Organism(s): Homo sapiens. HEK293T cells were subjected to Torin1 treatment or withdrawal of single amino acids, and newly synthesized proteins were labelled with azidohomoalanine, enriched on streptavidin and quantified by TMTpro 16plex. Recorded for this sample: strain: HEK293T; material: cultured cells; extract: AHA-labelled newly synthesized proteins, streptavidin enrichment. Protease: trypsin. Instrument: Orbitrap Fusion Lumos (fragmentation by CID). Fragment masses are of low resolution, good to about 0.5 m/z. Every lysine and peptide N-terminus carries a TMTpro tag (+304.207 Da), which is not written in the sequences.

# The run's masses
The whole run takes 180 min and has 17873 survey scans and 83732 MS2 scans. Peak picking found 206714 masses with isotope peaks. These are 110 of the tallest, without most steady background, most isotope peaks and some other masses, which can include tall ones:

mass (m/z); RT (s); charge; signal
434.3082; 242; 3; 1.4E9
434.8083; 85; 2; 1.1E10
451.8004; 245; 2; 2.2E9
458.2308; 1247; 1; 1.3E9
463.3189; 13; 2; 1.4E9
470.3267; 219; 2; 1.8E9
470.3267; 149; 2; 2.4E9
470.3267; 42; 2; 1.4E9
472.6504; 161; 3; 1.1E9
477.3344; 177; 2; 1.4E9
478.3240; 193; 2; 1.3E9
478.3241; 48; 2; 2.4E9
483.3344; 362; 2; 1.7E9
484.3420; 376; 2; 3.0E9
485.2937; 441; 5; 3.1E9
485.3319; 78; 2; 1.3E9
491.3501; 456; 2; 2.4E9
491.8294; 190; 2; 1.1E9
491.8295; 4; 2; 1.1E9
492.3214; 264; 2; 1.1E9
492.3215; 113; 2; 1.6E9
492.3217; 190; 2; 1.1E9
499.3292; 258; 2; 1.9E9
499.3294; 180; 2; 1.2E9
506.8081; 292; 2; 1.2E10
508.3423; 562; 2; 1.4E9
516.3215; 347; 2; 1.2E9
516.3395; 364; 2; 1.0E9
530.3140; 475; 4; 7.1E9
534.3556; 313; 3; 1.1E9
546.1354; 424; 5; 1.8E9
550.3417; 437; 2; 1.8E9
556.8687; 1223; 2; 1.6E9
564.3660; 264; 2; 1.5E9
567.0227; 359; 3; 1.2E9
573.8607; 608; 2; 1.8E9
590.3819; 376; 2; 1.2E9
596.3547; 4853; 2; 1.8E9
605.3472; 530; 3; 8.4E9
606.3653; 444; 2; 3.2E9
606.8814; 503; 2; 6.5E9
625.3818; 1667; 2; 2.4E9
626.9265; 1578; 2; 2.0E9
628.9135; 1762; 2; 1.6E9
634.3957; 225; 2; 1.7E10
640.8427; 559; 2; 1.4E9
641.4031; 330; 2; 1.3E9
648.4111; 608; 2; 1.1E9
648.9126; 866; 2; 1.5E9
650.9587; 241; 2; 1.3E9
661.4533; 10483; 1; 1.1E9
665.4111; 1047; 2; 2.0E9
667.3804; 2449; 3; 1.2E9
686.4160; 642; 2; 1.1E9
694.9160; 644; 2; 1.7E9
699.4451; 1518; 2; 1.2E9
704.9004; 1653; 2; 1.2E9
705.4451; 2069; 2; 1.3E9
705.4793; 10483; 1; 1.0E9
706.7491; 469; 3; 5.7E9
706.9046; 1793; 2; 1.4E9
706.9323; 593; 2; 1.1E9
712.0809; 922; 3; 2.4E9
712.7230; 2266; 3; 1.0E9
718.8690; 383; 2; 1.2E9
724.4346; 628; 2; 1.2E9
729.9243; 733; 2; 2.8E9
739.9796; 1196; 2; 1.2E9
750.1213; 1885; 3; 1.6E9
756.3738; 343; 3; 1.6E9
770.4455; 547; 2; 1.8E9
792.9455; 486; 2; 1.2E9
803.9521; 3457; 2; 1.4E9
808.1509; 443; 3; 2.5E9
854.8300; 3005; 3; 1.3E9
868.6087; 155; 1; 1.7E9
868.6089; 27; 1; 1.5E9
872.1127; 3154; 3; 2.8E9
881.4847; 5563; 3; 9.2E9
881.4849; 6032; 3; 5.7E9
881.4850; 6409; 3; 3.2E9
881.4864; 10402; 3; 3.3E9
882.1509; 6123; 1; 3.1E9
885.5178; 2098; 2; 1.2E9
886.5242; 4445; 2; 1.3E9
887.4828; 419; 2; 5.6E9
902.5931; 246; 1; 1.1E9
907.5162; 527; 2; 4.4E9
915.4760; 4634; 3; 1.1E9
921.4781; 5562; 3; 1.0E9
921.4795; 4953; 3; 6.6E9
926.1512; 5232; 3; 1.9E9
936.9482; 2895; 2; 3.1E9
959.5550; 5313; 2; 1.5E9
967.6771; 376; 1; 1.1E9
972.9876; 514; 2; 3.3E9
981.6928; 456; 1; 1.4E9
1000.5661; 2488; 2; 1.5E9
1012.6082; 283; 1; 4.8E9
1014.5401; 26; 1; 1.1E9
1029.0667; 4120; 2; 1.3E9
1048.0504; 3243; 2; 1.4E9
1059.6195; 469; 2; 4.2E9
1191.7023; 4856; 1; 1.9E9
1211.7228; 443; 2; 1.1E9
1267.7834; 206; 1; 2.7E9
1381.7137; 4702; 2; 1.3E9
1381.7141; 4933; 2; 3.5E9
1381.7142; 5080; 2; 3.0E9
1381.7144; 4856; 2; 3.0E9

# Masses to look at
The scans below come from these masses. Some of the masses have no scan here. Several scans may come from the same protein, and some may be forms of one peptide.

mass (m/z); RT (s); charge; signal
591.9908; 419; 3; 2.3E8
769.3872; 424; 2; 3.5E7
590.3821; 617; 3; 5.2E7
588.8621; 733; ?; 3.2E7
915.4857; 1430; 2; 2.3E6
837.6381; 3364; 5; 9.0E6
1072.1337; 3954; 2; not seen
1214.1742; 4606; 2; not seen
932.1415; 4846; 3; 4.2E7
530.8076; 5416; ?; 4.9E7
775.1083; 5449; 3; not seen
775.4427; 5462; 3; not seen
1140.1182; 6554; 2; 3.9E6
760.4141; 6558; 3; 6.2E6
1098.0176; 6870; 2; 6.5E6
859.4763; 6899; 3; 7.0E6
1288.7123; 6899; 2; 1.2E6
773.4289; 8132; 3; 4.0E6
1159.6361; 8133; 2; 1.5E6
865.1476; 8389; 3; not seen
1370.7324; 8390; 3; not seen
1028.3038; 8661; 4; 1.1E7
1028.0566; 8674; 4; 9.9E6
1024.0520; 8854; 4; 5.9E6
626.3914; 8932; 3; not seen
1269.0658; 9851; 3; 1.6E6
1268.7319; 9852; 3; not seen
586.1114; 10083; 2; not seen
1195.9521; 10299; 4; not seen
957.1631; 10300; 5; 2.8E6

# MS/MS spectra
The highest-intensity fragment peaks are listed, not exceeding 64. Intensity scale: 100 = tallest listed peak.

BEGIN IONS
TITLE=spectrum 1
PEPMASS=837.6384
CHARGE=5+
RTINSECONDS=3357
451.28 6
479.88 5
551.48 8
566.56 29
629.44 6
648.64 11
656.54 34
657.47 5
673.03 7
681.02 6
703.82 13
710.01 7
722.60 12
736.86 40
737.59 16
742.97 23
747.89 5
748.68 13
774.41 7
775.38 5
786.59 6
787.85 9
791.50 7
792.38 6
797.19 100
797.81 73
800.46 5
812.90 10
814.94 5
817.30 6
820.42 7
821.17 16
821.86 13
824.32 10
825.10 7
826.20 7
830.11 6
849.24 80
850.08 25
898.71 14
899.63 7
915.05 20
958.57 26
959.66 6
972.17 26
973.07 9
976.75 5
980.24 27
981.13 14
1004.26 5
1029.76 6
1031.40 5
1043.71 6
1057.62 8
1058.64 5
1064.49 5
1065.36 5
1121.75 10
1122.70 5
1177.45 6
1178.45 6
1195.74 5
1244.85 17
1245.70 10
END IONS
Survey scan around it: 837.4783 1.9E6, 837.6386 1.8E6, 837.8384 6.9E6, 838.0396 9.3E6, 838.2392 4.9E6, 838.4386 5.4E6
Match: RPHDYQPLPGM(ox)SENPSVYVPGVVSTVVPDSAHK, probability 98%
From: Splicing factor U2AF 65 kDa subunit (U2AF2, P26368)
Peaks accounted for: 451.28 (y1), 656.54 (b8++), 722.60 (y11++), 742.97 (b17+++), 797.19 (b18+++), 800.46 (y13++), 849.24 (y14++), 898.71 (y15++), 915.05 (b13++), 958.57 (y6), 959.66 (y6 isotope), 972.17 (b14++), 980.24 (y16++), 1029.76 (y17++), 1057.62 (y7), 1058.64 (y7 isotope), 1121.75 (y19++), 1244.85 (b19++)

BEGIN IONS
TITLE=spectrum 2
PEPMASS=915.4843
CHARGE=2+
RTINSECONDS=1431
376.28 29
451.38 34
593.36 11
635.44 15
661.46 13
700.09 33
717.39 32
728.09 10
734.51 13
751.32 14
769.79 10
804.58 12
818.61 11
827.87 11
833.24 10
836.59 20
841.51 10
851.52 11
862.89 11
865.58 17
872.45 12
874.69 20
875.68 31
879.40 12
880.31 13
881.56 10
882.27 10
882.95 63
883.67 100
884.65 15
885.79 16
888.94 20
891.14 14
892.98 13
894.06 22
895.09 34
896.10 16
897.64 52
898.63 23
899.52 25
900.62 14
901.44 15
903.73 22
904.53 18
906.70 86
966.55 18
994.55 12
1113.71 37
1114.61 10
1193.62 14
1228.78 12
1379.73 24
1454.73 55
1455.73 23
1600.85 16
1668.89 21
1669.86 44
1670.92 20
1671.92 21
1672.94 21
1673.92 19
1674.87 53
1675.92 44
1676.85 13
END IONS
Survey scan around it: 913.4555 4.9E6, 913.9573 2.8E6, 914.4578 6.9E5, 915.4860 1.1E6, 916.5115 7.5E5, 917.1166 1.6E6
Match: APEDFSQNWK, probability 99%
From: RNA exonuclease 4 (REXO4, Q9GZR2)
Peaks accounted for: 376.28 (b1), 451.38 (y1), 717.39 (b4), 728.09 (y9++), 734.51 (y3-NH3), 879.40 (y4), 906.70 (p-H2O++), 966.55 (y5), 1113.71 (y6), 1114.61 (y6 isotope), 1193.62 (b8), 1228.78 (y7), 1379.73 (b9), 1454.73 (y9), 1455.73 (y9 isotope)

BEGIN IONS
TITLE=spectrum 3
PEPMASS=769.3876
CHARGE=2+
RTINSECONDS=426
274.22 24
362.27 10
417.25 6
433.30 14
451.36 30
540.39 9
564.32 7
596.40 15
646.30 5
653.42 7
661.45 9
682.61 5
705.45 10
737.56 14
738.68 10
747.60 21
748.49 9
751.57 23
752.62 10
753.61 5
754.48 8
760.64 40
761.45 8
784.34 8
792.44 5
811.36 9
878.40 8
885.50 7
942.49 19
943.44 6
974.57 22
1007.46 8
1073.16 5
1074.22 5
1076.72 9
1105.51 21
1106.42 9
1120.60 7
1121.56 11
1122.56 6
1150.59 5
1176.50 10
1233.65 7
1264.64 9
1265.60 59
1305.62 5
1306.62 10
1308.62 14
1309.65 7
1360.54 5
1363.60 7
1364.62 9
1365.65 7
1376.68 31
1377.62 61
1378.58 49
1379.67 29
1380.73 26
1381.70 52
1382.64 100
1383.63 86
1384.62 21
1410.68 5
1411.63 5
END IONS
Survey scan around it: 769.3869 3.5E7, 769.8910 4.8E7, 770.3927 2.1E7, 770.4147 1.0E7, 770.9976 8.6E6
Match: GAYGTGYFGQGR, probability 99%
From: ATP-dependent RNA helicase A (DHX9, Q08211)
Peaks accounted for: 362.27 (b1), 417.25 (y4), 433.30 (b2), 564.32 (y5), 596.40 (b3), 653.42 (b4), 754.48 (b5), 760.64 (p-H2O++), 784.34 (y7), 811.36 (b6), 885.50 (y8), 942.49 (y9), 943.44 (y9 isotope), 974.57 (b7), 1105.51 (y10), 1106.42 (y10 isotope), 1121.56 (b8), 1122.56 (b8 isotope), 1150.59 (a9), 1176.50 (y11), 1306.62 (b10), 1363.60 (b11)

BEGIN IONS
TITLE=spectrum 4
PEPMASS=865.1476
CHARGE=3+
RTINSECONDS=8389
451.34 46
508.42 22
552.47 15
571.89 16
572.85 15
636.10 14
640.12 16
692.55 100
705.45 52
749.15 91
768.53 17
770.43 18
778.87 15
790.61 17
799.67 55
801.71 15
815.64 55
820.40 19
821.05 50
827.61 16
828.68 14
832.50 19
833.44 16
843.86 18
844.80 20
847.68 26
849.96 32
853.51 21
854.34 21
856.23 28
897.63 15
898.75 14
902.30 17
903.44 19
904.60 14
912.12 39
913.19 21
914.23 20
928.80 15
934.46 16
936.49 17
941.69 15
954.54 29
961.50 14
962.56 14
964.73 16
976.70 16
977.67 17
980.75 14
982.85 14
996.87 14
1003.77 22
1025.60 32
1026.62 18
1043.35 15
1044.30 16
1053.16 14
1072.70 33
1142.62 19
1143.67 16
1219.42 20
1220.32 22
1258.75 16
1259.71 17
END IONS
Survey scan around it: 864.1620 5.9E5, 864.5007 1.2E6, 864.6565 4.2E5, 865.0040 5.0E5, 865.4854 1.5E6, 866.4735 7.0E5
Match: IIEELQDLGPQVWSETK, probability 90%
From: Protein OS-9 (OS9, Q13438)
Peaks accounted for: 451.34 (y1), 552.47 (y2), 640.12 (y8++), 768.53 (y4), 820.40 (b12++), 936.49 (y5-H2O), 954.54 (y5), 1258.75 (b8)

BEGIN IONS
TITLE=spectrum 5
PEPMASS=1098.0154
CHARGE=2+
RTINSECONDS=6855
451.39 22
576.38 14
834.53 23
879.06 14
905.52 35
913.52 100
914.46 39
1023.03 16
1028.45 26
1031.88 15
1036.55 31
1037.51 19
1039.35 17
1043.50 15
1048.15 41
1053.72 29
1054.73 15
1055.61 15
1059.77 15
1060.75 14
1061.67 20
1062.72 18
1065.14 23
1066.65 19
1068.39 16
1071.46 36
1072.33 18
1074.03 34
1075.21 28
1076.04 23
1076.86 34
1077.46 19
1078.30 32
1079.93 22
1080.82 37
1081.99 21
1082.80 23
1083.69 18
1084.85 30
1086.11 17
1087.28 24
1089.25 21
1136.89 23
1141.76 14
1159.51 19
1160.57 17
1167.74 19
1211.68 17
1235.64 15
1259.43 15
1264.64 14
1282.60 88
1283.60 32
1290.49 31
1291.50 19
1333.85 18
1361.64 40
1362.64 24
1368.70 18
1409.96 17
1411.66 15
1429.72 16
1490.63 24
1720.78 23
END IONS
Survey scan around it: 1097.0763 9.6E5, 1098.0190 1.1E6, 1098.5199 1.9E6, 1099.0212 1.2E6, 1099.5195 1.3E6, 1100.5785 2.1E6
Match: GITEEAMMDFFNAQMR, probability 99%
From: Splicing factor U2AF 65 kDa subunit (U2AF2, P26368)
Peaks accounted for: 576.38 (b3), 834.53 (b5), 905.52 (b6), 913.52 (y7), 914.46 (y7 isotope), 1028.45 (y8), 1036.55 (b7), 1037.51 (b7 isotope), 1089.25 (p-H2O++), 1159.51 (y9), 1160.57 (y9 isotope), 1264.64 (b9-H2O), 1282.60 (b9), 1283.60 (b9 isotope), 1290.49 (y10), 1291.50 (y10 isotope), 1361.64 (y11), 1362.64 (y11 isotope), 1411.66 (b10-H2O), 1429.72 (b10), 1490.63 (y12), 1720.78 (y14)

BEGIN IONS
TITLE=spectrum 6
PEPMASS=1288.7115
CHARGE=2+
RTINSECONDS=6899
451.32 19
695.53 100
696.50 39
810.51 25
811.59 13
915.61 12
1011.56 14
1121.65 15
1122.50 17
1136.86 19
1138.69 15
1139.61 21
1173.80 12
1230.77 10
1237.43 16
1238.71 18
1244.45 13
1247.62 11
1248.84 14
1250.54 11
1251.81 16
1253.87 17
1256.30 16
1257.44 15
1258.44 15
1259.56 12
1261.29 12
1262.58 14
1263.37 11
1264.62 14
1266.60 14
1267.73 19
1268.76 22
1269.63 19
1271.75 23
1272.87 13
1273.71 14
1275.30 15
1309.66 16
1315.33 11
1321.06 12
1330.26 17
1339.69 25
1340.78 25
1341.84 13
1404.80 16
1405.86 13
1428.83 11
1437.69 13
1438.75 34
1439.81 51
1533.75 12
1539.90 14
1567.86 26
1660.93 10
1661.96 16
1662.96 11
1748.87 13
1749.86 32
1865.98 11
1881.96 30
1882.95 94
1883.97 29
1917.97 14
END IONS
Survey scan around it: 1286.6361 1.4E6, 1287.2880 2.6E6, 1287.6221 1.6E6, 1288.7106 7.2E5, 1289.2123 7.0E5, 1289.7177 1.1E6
Match: EIINTYTEAVQTVDPFK, probability 90%
From: Pre-mRNA-splicing factor SYF1 (XAB2, Q9HCS7)
Peaks accounted for: 451.32 (y1), 695.53 (y3), 696.50 (y3 isotope), 810.51 (y4), 811.59 (y4 isotope), 1121.65 (b7-H2O or y7-NH3), 1122.50 (b7-NH3), 1138.69 (y7), 1139.61 (b7), 1268.76 (b8), 1269.63 (b8 isotope), 1339.69 (b9), 1340.78 (b9 isotope), 1437.69 (y10), 1438.75 (b10), 1748.87 (b13-H2O), 1749.86 (b13-NH3), 1881.96 (b14)

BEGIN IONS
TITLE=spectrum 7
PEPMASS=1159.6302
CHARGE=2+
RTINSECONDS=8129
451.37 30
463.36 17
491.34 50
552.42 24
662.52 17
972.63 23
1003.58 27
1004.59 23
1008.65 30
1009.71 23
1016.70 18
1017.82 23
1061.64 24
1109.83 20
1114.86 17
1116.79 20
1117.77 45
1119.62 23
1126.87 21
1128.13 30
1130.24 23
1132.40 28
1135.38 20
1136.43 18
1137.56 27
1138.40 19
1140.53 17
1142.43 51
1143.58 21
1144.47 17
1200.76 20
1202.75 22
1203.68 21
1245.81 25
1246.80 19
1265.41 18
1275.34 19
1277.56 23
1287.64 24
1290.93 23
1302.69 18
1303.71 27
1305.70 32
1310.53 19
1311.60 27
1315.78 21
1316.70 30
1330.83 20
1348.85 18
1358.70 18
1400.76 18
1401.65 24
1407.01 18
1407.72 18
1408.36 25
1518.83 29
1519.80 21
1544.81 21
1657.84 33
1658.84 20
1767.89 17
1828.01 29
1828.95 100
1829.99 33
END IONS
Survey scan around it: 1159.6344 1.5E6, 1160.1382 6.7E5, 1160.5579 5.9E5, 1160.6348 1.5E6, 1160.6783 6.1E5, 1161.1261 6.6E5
Match: WPNVSDIWSTYLTK, probability 90%
From: Pre-mRNA-splicing factor SYF1 (XAB2, Q9HCS7)
Peaks accounted for: 451.37 (y1), 463.36 (a1), 491.34 (b1), 552.42 (y2), 1003.58 (b6), 1016.70 (y6), 1116.79 (b7), 1202.75 (y7), 1203.68 (y7 isotope), 1302.69 (b8), 1315.78 (y8), 1828.01 (y13)

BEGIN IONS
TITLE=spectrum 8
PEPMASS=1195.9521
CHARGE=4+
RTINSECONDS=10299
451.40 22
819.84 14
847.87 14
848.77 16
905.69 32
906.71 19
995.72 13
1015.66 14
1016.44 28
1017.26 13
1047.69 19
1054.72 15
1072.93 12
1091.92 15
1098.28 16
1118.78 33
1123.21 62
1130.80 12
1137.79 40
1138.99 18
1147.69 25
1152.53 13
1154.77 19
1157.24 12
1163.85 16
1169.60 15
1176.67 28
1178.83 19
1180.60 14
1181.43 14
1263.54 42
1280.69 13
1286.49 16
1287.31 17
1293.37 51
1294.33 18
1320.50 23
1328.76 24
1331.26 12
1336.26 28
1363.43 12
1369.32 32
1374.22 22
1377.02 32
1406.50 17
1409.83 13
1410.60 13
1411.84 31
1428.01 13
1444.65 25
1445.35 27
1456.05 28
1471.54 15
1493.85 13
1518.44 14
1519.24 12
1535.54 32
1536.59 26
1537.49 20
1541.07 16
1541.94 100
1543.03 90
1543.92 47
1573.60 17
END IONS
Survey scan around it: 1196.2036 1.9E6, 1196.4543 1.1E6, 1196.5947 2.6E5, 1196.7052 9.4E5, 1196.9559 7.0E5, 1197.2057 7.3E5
Match: LFIGGLPNYLNDDQVKELLTSFGPLKAFNLVK, probability 90%
From: Splicing factor U2AF 65 kDa subunit (U2AF2, P26368)
Peaks accounted for: 451.40 (y1), 905.69 (b6), 906.71 (b6 isotope), 995.72 (y6), 1015.66 (y13++ or y19+++), 1263.54 (b17++), 1409.83 (y17++ or y7-H2O), 1428.01 (y7), 1541.07 (y8)

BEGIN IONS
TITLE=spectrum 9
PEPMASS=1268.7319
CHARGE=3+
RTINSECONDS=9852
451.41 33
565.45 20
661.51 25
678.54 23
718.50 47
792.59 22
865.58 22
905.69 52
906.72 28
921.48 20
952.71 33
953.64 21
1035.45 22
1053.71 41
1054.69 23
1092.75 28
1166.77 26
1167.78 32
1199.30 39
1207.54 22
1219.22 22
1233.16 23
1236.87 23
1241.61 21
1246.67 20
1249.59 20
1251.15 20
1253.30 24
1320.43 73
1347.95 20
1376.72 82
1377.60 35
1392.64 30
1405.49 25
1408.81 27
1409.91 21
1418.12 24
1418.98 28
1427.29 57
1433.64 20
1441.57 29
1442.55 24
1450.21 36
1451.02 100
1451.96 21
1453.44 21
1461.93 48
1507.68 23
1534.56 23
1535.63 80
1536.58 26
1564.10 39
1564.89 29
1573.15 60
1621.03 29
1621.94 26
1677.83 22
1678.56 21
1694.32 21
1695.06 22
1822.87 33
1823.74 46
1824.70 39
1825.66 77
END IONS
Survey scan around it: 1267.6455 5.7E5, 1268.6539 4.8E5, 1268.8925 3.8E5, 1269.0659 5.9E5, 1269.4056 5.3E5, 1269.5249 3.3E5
Match: LFIGGLPNYLNDDQVKELLTSFGPLK, probability 99%
From: Splicing factor U2AF 65 kDa subunit (U2AF2, P26368)
Peaks accounted for: 451.41 (y1), 565.45 (b2), 661.51 (y3), 678.54 (b3), 718.50 (y4), 792.59 (b5), 865.58 (y5), 905.69 (b6), 906.72 (b6 isotope), 952.71 (y6), 953.64 (y6 isotope), 1053.71 (y7), 1054.69 (y7 isotope), 1166.77 (y8), 1376.72 (b19++), 1408.81 (y10), 1409.91 (y10 isotope), 1418.12 (b20-H2O++), 1427.29 (b20++), 1441.57 (y20-H2O++), 1450.21 (y20++), 1535.63 (y22++), 1564.10 (y23++), 1677.83 (b25++), 1694.32 (y25++)

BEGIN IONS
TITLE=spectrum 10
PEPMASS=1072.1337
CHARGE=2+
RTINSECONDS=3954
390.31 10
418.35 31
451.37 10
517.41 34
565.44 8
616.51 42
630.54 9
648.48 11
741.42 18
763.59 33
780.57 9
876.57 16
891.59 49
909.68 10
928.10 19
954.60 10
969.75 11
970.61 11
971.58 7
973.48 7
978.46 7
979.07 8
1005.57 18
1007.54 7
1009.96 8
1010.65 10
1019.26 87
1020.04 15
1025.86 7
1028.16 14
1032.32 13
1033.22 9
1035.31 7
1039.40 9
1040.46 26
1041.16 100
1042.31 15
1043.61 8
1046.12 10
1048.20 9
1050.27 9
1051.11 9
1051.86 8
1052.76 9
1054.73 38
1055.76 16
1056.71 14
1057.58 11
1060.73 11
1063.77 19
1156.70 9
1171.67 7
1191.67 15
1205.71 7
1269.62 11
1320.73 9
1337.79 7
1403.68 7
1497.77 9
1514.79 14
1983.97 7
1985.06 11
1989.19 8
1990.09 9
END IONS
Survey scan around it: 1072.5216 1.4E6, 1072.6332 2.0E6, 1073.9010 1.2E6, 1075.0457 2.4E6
Match: LLVSQGASIYIENK, probability 90%
From: 26S proteasome non-ATPase regulatory subunit 10 (PSMD10, O75832)
Peaks accounted for: 390.31 (a1), 418.35 (b1), 451.37 (y1), 565.44 (y2), 630.54 (b3), 973.48 (b7), 1043.61 (b8-NH3), 1060.73 (b8), 1156.70 (b9-NH3)

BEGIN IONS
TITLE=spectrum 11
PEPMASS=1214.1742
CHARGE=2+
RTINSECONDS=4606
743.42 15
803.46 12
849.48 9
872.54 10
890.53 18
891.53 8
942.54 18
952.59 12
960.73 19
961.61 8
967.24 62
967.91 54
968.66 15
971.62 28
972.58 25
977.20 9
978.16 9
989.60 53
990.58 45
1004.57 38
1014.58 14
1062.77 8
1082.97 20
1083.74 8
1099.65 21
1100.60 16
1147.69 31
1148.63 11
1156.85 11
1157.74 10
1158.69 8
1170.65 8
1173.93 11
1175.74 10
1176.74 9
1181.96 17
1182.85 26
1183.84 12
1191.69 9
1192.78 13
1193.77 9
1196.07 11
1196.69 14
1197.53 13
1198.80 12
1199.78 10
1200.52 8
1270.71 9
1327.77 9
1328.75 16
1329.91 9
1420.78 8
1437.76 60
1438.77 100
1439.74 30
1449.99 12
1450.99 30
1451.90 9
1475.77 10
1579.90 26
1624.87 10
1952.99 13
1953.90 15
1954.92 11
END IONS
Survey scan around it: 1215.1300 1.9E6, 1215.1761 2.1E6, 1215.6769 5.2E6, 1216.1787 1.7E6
Match: unknown

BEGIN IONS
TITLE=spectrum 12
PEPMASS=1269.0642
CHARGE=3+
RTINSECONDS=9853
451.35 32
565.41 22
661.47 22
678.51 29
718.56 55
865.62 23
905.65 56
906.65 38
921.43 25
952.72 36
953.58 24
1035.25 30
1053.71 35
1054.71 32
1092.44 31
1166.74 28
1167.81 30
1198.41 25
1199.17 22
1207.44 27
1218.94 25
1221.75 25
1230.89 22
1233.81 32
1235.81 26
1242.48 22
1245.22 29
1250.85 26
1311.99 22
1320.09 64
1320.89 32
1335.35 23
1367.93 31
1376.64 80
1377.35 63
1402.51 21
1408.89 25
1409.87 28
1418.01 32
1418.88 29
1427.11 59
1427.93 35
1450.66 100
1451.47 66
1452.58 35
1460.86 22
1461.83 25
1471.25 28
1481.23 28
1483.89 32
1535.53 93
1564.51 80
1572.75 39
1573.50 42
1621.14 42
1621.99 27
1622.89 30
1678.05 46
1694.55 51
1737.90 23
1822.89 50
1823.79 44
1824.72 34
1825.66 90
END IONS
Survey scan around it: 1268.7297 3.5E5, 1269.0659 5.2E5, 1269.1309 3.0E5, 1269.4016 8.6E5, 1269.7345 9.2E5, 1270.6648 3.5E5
Match: LFIGGLPNYLN(deam)DDQVKELLTSFGPLK, probability 40% / LFIGGLPNYLNDDQ(deam)VKELLTSFGPLK, probability 35% / LFIGGLPN(deam)YLNDDQVKELLTSFGPLK, probability 15%
The doubt is over which residue is modified.
From: Splicing factor U2AF 65 kDa subunit (U2AF2, P26368)
Peaks accounted for (best match): 451.35 (y1), 565.41 (b2), 661.47 (y3), 678.51 (b3), 718.56 (y4), 865.62 (y5), 905.65 (b6), 906.65 (b6 isotope), 921.43 (y11++), 952.72 (y6), 953.58 (y6 isotope), 1053.71 (y7), 1092.44 (y14++), 1166.74 (y8), 1198.41 (y16-H2O++), 1207.44 (y16++), 1320.09 (b18++), 1376.64 (b19++), 1402.51 (y19++), 1408.89 (y10), 1450.66 (y20++), 1461.83 (b21-H2O++), 1471.25 (b21++), 1564.51 (y23++), 1572.75 (b23++), 1621.14 (y24++), 1622.89 (b12), 1678.05 (b25++), 1694.55 (y25++), 1737.90 (b13)

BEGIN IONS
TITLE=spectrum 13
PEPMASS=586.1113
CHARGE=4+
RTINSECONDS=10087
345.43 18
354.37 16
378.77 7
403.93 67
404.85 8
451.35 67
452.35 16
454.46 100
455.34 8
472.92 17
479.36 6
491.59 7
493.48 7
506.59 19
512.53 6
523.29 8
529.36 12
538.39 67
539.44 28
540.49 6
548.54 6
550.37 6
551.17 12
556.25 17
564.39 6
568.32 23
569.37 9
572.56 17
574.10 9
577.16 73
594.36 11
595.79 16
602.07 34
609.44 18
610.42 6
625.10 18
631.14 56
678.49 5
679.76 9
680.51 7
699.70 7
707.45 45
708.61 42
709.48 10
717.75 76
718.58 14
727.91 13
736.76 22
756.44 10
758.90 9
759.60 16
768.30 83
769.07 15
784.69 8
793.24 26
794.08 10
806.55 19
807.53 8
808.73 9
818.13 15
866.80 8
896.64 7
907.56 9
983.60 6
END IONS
Match: GMTLVTPLQLLLFASK as its M+1 isotope, probability 95%
From: ATP-dependent RNA helicase A (DHX9, Q08211)
Peaks accounted for: 378.77 (y4++), 403.93 (b5++), 451.35 (y1), 452.35 (y1 isotope), 454.46 (b6++), 538.39 (y2), 539.44 (y2 isotope), 548.54 (y7++), 550.37 (b8-H2O++), 594.36 (b3), 609.44 (y3), 610.42 (y3 isotope), 707.45 (b4), 717.75 (y10++), 736.76 (b11++), 756.44 (y4), 768.30 (y11++), 793.24 (b12++), 806.55 (b5), 807.53 (b5 isotope), 866.80 (b13++), 907.56 (b6)

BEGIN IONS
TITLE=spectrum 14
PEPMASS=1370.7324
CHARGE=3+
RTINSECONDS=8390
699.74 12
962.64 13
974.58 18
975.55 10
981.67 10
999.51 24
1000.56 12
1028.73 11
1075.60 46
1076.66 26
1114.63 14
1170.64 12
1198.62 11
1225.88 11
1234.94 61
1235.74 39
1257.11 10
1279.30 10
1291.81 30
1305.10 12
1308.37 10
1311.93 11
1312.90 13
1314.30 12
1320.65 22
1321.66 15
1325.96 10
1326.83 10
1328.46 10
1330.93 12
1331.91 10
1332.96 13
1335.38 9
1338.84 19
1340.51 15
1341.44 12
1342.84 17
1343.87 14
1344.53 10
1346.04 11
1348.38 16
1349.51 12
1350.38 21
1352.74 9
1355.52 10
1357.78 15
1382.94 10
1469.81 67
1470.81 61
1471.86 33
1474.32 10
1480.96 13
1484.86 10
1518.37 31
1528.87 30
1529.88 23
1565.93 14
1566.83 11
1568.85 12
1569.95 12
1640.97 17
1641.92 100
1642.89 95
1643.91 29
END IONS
Match: AMQAAGQIPATALLPTM(ox)TPDGLAVTPTPVPVVGSQMTR as its M+1 isotope, probability 40%
From: Splicing factor U2AF 65 kDa subunit (U2AF2, P26368), if the peptide is right
Peaks accounted for: 974.58 (y9), 975.55 (y9 isotope), 1075.60 (b8), 1076.66 (b8 isotope), 1170.64 (y11), 1234.94 (y24++), 1320.65 (b24++), 1469.81 (y14), 1470.81 (y14 isotope), 1528.87 (b13), 1529.88 (b13 isotope), 1568.85 (y15), 1569.95 (y15 isotope), 1641.92 (b14), 1642.89 (b14 isotope)

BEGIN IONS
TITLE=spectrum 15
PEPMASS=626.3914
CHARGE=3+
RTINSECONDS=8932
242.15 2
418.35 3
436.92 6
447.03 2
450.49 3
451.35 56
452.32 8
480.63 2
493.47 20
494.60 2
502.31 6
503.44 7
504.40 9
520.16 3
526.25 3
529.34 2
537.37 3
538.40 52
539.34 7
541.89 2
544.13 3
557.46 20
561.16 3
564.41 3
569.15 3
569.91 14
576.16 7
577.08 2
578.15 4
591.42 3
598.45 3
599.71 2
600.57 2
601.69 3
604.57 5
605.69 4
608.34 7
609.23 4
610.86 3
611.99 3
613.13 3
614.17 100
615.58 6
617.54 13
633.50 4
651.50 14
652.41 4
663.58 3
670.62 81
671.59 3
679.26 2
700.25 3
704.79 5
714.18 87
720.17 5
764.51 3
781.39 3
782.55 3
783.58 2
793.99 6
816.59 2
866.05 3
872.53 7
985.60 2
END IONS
Match: IPEDILQLLSK, probability 99%
From: Spindle and kinetochore-associated protein 3 (SKA3, Q8IX90)
Peaks accounted for: 418.35 (b1), 451.35 (y1), 452.32 (y1 isotope), 493.47 (b6++), 503.44 (y6++), 538.40 (y2), 539.34 (y2 isotope), 557.46 (b7++), 614.17 (b8++), 617.54 (y8++), 633.50 (y3-H2O), 651.50 (y3), 652.41 (y3 isotope), 670.62 (b9++), 714.18 (b10++), 764.51 (y4), 872.53 (b5), 985.60 (b6)

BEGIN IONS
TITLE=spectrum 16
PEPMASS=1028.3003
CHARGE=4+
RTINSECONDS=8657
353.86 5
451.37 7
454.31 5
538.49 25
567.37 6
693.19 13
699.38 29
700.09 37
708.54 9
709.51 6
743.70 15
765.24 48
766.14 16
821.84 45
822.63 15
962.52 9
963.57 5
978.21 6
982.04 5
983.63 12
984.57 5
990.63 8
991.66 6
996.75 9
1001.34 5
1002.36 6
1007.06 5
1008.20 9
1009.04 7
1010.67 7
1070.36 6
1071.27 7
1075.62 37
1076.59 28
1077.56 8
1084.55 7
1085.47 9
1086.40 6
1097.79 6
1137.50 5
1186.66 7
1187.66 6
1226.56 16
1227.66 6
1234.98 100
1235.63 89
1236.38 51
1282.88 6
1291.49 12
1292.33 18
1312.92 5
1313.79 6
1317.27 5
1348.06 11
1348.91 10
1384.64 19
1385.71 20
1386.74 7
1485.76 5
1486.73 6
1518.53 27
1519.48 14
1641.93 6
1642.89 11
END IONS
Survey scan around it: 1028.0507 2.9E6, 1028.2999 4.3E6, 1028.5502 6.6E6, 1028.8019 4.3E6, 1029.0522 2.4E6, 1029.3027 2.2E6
Match: AMQAAGQIPATALLPTMTPDGLAVTPTPVPVVGSQM(ox)TR as its M+1 isotope, probability 70% / AMQAAGQIPATALLPTMTPDGLAVTPTPVPVVGSQ(deam)M(ox)TR, probability 15%
The extra dalton could be deamidation or an isotope peak.
From: Splicing factor U2AF 65 kDa subunit (U2AF2, P26368)
Peaks accounted for (best match): 538.49 (b8++), 693.19 (y13++), 708.54 (b12++), 743.70 (y14++), 765.24 (b13++), 821.84 (b14++), 962.52 (b7), 963.57 (b7 isotope), 990.63 (y9), 991.66 (y9 isotope), 1010.67 (y20-H2O++), 1070.36 (y21++), 1075.62 (b8), 1076.59 (b8 isotope), 1085.47 (b19++), 1186.66 (y11), 1187.66 (y11 isotope), 1226.56 (b10-NH3), 1234.98 (y24++), 1291.49 (y25++), 1312.92 (b24++), 1348.06 (y26++), 1384.64 (y13), 1385.71 (y13 isotope), 1485.76 (y14), 1641.93 (b14)

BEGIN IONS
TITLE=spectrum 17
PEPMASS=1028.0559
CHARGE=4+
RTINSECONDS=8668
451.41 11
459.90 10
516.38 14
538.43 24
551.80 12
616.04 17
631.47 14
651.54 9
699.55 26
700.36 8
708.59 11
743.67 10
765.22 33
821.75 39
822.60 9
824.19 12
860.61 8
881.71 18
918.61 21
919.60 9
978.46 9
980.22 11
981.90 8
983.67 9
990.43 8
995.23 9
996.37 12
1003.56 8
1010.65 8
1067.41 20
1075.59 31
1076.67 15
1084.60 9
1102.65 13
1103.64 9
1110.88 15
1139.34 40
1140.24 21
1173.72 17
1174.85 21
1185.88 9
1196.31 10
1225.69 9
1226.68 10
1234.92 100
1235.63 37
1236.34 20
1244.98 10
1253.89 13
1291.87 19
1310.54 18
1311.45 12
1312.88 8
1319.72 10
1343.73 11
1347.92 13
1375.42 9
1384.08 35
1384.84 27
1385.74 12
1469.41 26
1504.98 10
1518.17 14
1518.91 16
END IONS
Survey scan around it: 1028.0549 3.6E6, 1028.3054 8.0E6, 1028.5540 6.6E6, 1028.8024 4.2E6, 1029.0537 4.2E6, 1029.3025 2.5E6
Match: AMQAAGQIPATALLPTMTPDGLAVTPTPVPVVGSQM(ox)TR, probability 25% / SYLRLRPDRVAM(ox)QDATAQMAMLQFISSGLSK, probability 25%
From: Splicing factor U2AF 65 kDa subunit (U2AF2, P26368), if the peptide is right
Peaks accounted for (best match): 743.67 (y14++), 765.22 (b13++), 821.75 (b14++), 990.43 (y9), 1010.65 (y20-H2O++), 1075.59 (b8), 1076.67 (b8 isotope), 1225.69 (b10-H2O or y24-H2O++), 1226.68 (b10-NH3), 1234.92 (y24++), 1312.88 (b24++), 1347.92 (y26++), 1469.41 (y29++), 1518.17 (y30++)

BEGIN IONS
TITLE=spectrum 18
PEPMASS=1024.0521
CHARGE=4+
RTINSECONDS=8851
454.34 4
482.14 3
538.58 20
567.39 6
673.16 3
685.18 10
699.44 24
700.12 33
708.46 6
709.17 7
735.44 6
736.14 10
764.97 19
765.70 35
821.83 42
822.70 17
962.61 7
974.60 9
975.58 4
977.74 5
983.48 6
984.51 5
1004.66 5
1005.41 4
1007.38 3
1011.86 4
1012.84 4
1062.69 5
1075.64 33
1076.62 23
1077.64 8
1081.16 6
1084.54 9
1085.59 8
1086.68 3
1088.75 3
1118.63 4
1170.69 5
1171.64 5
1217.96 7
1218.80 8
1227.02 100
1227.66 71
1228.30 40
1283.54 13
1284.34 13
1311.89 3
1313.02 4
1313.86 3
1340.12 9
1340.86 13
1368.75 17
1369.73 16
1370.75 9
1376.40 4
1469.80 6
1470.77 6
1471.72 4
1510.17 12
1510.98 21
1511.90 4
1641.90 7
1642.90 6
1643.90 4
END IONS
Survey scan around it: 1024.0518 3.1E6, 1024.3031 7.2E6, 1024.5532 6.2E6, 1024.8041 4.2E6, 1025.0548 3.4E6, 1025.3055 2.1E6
Match: AMQAAGQIPATALLPTMTPDGLAVTPTPVPVVGSQMTR, probability 90%
From: Splicing factor U2AF 65 kDa subunit (U2AF2, P26368)
Peaks accounted for: 538.58 (b8++), 685.18 (y13++), 735.44 (y14++), 764.97 (b13++), 821.83 (b14++), 962.61 (b7), 974.60 (y9), 975.58 (y9 isotope), 1011.86 (y20++), 1075.64 (b8), 1076.62 (b8 isotope), 1118.63 (y22-H2O++), 1170.69 (y11), 1227.02 (y24++), 1227.66 (b22++), 1283.54 (y25++), 1313.02 (b24++), 1340.12 (y26++), 1368.75 (y13), 1369.73 (y13 isotope), 1469.80 (y14), 1470.77 (y14 isotope), 1510.17 (y30++), 1510.98 (b28++ or b13-H2O), 1641.90 (b14), 1642.90 (b14 isotope)

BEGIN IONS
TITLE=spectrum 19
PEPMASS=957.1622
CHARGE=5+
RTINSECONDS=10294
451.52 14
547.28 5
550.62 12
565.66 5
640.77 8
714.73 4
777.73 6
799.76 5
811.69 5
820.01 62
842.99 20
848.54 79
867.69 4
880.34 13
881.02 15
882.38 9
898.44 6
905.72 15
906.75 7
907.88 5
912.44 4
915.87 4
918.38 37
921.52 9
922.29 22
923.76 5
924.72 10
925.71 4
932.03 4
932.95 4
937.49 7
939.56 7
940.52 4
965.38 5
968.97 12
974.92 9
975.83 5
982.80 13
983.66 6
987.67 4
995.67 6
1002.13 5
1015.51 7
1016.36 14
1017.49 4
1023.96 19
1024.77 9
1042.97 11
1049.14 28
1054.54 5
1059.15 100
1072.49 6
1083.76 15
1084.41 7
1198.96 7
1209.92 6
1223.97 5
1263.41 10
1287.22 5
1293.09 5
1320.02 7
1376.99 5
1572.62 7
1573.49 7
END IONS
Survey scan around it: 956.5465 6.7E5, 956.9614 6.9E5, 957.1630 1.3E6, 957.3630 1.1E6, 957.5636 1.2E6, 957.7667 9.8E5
Match: LFIGGLPNYLNDDQVKELLTSFGPLKAFNLVK as its M+1 isotope, probability 75% / LFIGGLPN(deam)YLNDDQVKELLTSFGPLKAFNLVK, probability 10% / LFIGGLPNYLN(deam)DDQVKELLTSFGPLKAFNLVK, probability 5%
The extra dalton could be deamidation or an isotope peak.
From: Splicing factor U2AF 65 kDa subunit (U2AF2, P26368)
Peaks accounted for (best match): 451.52 (y1), 550.62 (y2), 565.66 (b2), 714.73 (y7++), 777.73 (y4), 820.01 (y9++), 848.54 (y10++), 905.72 (b6), 924.72 (y5), 925.71 (y5 isotope), 965.38 (y12++), 982.80 (b15++), 995.67 (y6), 1072.49 (y14++), 1198.96 (b16++), 1263.41 (b17++), 1320.02 (b18++), 1572.62 (b23++)

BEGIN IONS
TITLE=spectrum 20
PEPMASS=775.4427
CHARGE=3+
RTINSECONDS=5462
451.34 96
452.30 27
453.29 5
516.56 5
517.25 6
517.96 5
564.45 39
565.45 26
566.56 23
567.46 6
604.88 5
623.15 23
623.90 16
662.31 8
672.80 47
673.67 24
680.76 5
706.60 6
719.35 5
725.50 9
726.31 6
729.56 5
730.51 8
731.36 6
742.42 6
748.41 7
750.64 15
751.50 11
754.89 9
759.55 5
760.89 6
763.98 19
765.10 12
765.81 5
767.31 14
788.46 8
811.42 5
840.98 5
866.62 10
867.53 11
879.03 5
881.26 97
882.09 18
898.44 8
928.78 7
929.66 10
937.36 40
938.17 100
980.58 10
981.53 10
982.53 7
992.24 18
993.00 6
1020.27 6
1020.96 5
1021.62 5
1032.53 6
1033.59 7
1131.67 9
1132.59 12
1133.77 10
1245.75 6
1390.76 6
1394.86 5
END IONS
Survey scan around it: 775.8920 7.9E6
Match: VQ(deam)SDGQIVLVDDWIK, probability 45% / VQSDGQ(deam)IVLVDDWIK, probability 45%
The doubt is over which residue is modified.
From: ATP-dependent RNA helicase A (DHX9, Q08211)
Peaks accounted for (best match): 451.34 (y1), 452.30 (y1 isotope), 517.25 (b7++), 564.45 (y2), 672.80 (b10++), 730.51 (b11++), 750.64 (y3), 767.31 (y10++), 881.26 (b13++), 937.36 (b14++), 980.58 (y5), 1033.59 (b7), 1132.59 (b8), 1133.77 (b8 isotope), 1245.75 (b9)

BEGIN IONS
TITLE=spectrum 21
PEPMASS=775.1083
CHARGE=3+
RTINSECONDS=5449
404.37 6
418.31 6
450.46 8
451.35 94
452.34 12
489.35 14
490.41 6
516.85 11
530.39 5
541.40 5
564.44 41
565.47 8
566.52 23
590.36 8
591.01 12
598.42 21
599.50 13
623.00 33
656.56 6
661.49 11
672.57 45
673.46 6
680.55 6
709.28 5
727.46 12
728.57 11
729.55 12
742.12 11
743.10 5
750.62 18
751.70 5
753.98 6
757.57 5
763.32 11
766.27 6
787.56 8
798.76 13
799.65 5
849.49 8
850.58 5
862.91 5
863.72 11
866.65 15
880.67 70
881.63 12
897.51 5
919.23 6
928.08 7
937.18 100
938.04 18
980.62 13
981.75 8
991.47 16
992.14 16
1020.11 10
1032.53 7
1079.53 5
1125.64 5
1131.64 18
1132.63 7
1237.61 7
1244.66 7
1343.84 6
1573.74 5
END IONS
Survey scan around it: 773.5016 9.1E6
Match: VQSDGQIVLVDDWIK, probability 99%
From: ATP-dependent RNA helicase A (DHX9, Q08211)
Peaks accounted for: 404.37 (b1), 451.35 (y1), 452.34 (y1 isotope), 516.85 (b7++), 564.44 (y2), 565.47 (y2 isotope), 566.52 (b8++), 623.00 (b9++), 672.57 (b10++), 750.62 (y3), 751.70 (y3 isotope), 787.56 (b12++), 880.67 (b13++), 928.08 (b14-H2O++), 937.18 (b14++), 980.62 (y5), 981.75 (y5 isotope), 1032.53 (b7), 1079.53 (y6), 1131.64 (b8), 1132.63 (b8 isotope), 1244.66 (b9), 1343.84 (b10), 1573.74 (b12)

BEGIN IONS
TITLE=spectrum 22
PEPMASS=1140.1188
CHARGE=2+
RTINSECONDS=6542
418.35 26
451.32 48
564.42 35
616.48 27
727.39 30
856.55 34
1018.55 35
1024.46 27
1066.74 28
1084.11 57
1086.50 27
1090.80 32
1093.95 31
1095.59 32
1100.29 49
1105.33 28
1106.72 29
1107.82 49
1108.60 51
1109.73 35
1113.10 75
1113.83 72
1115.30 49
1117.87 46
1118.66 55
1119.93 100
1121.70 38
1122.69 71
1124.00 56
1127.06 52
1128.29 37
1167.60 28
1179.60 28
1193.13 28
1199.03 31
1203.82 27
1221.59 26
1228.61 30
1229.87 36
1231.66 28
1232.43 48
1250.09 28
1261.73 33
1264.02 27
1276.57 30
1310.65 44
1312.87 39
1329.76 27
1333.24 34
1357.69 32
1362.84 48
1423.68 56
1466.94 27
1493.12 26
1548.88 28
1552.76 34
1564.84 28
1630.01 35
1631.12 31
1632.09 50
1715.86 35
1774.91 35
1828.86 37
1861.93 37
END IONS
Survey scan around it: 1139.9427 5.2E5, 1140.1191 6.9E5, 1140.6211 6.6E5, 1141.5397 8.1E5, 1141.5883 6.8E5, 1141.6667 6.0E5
Match: LSPESAEEYIEYLK, probability 99%
From: Pre-mRNA-splicing factor SYF1 (XAB2, Q9HCS7)
Peaks accounted for: 418.35 (b1), 451.32 (y1), 564.42 (y2), 727.39 (y3), 856.55 (y4), 1018.55 (b7), 1261.73 (y7), 1310.65 (b9), 1423.68 (b10), 1548.88 (y10), 1552.76 (b11), 1715.86 (b12), 1774.91 (y12), 1828.86 (b13), 1861.93 (y13)

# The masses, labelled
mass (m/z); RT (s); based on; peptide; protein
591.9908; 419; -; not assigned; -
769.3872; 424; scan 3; GAYGTGYFGQGR; DHX9
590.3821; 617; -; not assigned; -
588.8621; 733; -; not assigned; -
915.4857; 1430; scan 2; APEDFSQNWK; REXO4
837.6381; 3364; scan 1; RPHDYQPLPGM(ox)SENPSVYVPGVVSTVVPDSAHK; U2AF2
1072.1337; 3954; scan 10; LLVSQGASIYIENK; PSMD10
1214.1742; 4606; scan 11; not assigned; -
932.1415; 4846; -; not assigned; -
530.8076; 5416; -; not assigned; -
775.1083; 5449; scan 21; VQSDGQIVLVDDWIK; DHX9
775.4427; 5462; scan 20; VQ(deam)SDGQIVLVDDWIK (site uncertain); DHX9
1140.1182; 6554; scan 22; LSPESAEEYIEYLK; XAB2
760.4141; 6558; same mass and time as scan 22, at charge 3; LSPESAEEYIEYLK; XAB2
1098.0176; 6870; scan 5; GITEEAMMDFFNAQMR; U2AF2
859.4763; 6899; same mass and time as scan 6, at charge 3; EIINTYTEAVQTVDPFK; XAB2
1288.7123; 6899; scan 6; EIINTYTEAVQTVDPFK; XAB2
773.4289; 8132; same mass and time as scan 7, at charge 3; WPNVSDIWSTYLTK; XAB2
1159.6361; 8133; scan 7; WPNVSDIWSTYLTK; XAB2
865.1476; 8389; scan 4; IIEELQDLGPQVWSETK; OS9
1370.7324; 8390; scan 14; AMQAAGQIPATALLPTM(ox)TPDGLAVTPTPVPVVGSQMTR as its M+1 isotope (only a guess); U2AF2, if the peptide is right
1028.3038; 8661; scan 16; AMQAAGQIPATALLPTMTPDGLAVTPTPVPVVGSQM(ox)TR as its M+1 isotope (uncertain); U2AF2
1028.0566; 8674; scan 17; AMQAAGQIPATALLPTMTPDGLAVTPTPVPVVGSQM(ox)TR (only a guess); U2AF2, if the peptide is right
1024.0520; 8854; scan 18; AMQAAGQIPATALLPTMTPDGLAVTPTPVPVVGSQMTR; U2AF2
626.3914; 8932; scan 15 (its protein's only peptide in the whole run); IPEDILQLLSK; SKA3 (rests on one peptide)
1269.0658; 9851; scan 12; LFIGGLPNYLN(deam)DDQVKELLTSFGPLK (site uncertain); U2AF2
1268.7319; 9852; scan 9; LFIGGLPNYLNDDQVKELLTSFGPLK; U2AF2
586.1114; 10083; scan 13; GMTLVTPLQLLLFASK as its M+1 isotope; DHX9
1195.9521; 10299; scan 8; LFIGGLPNYLNDDQVKELLTSFGPLKAFNLVK; U2AF2
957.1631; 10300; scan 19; LFIGGLPNYLNDDQVKELLTSFGPLKAFNLVK as its M+1 isotope (uncertain); U2AF2

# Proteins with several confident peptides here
- Scans 1, 5, 8, 9, 12, 16, 18 and 19: 5 peptides of Splicing factor U2AF 65 kDa subunit (U2AF2, P26368). These scans cover residues 109-146, 159-174 and 228-292 of its 475 residues. Scans 14 and 17 may belong here too.
- Scans 3, 13, 20 and 21: 3 peptides of ATP-dependent RNA helicase A (DHX9, Q08211). These scans cover residues 1058-1073, 1075-1089 and 1254-1265 of its 1270 residues.
- Scans 6, 7 and 22: 3 peptides of Pre-mRNA-splicing factor SYF1 (XAB2, Q9HCS7). These scans cover residues 175-188, 373-389 and 550-563 of its 855 residues.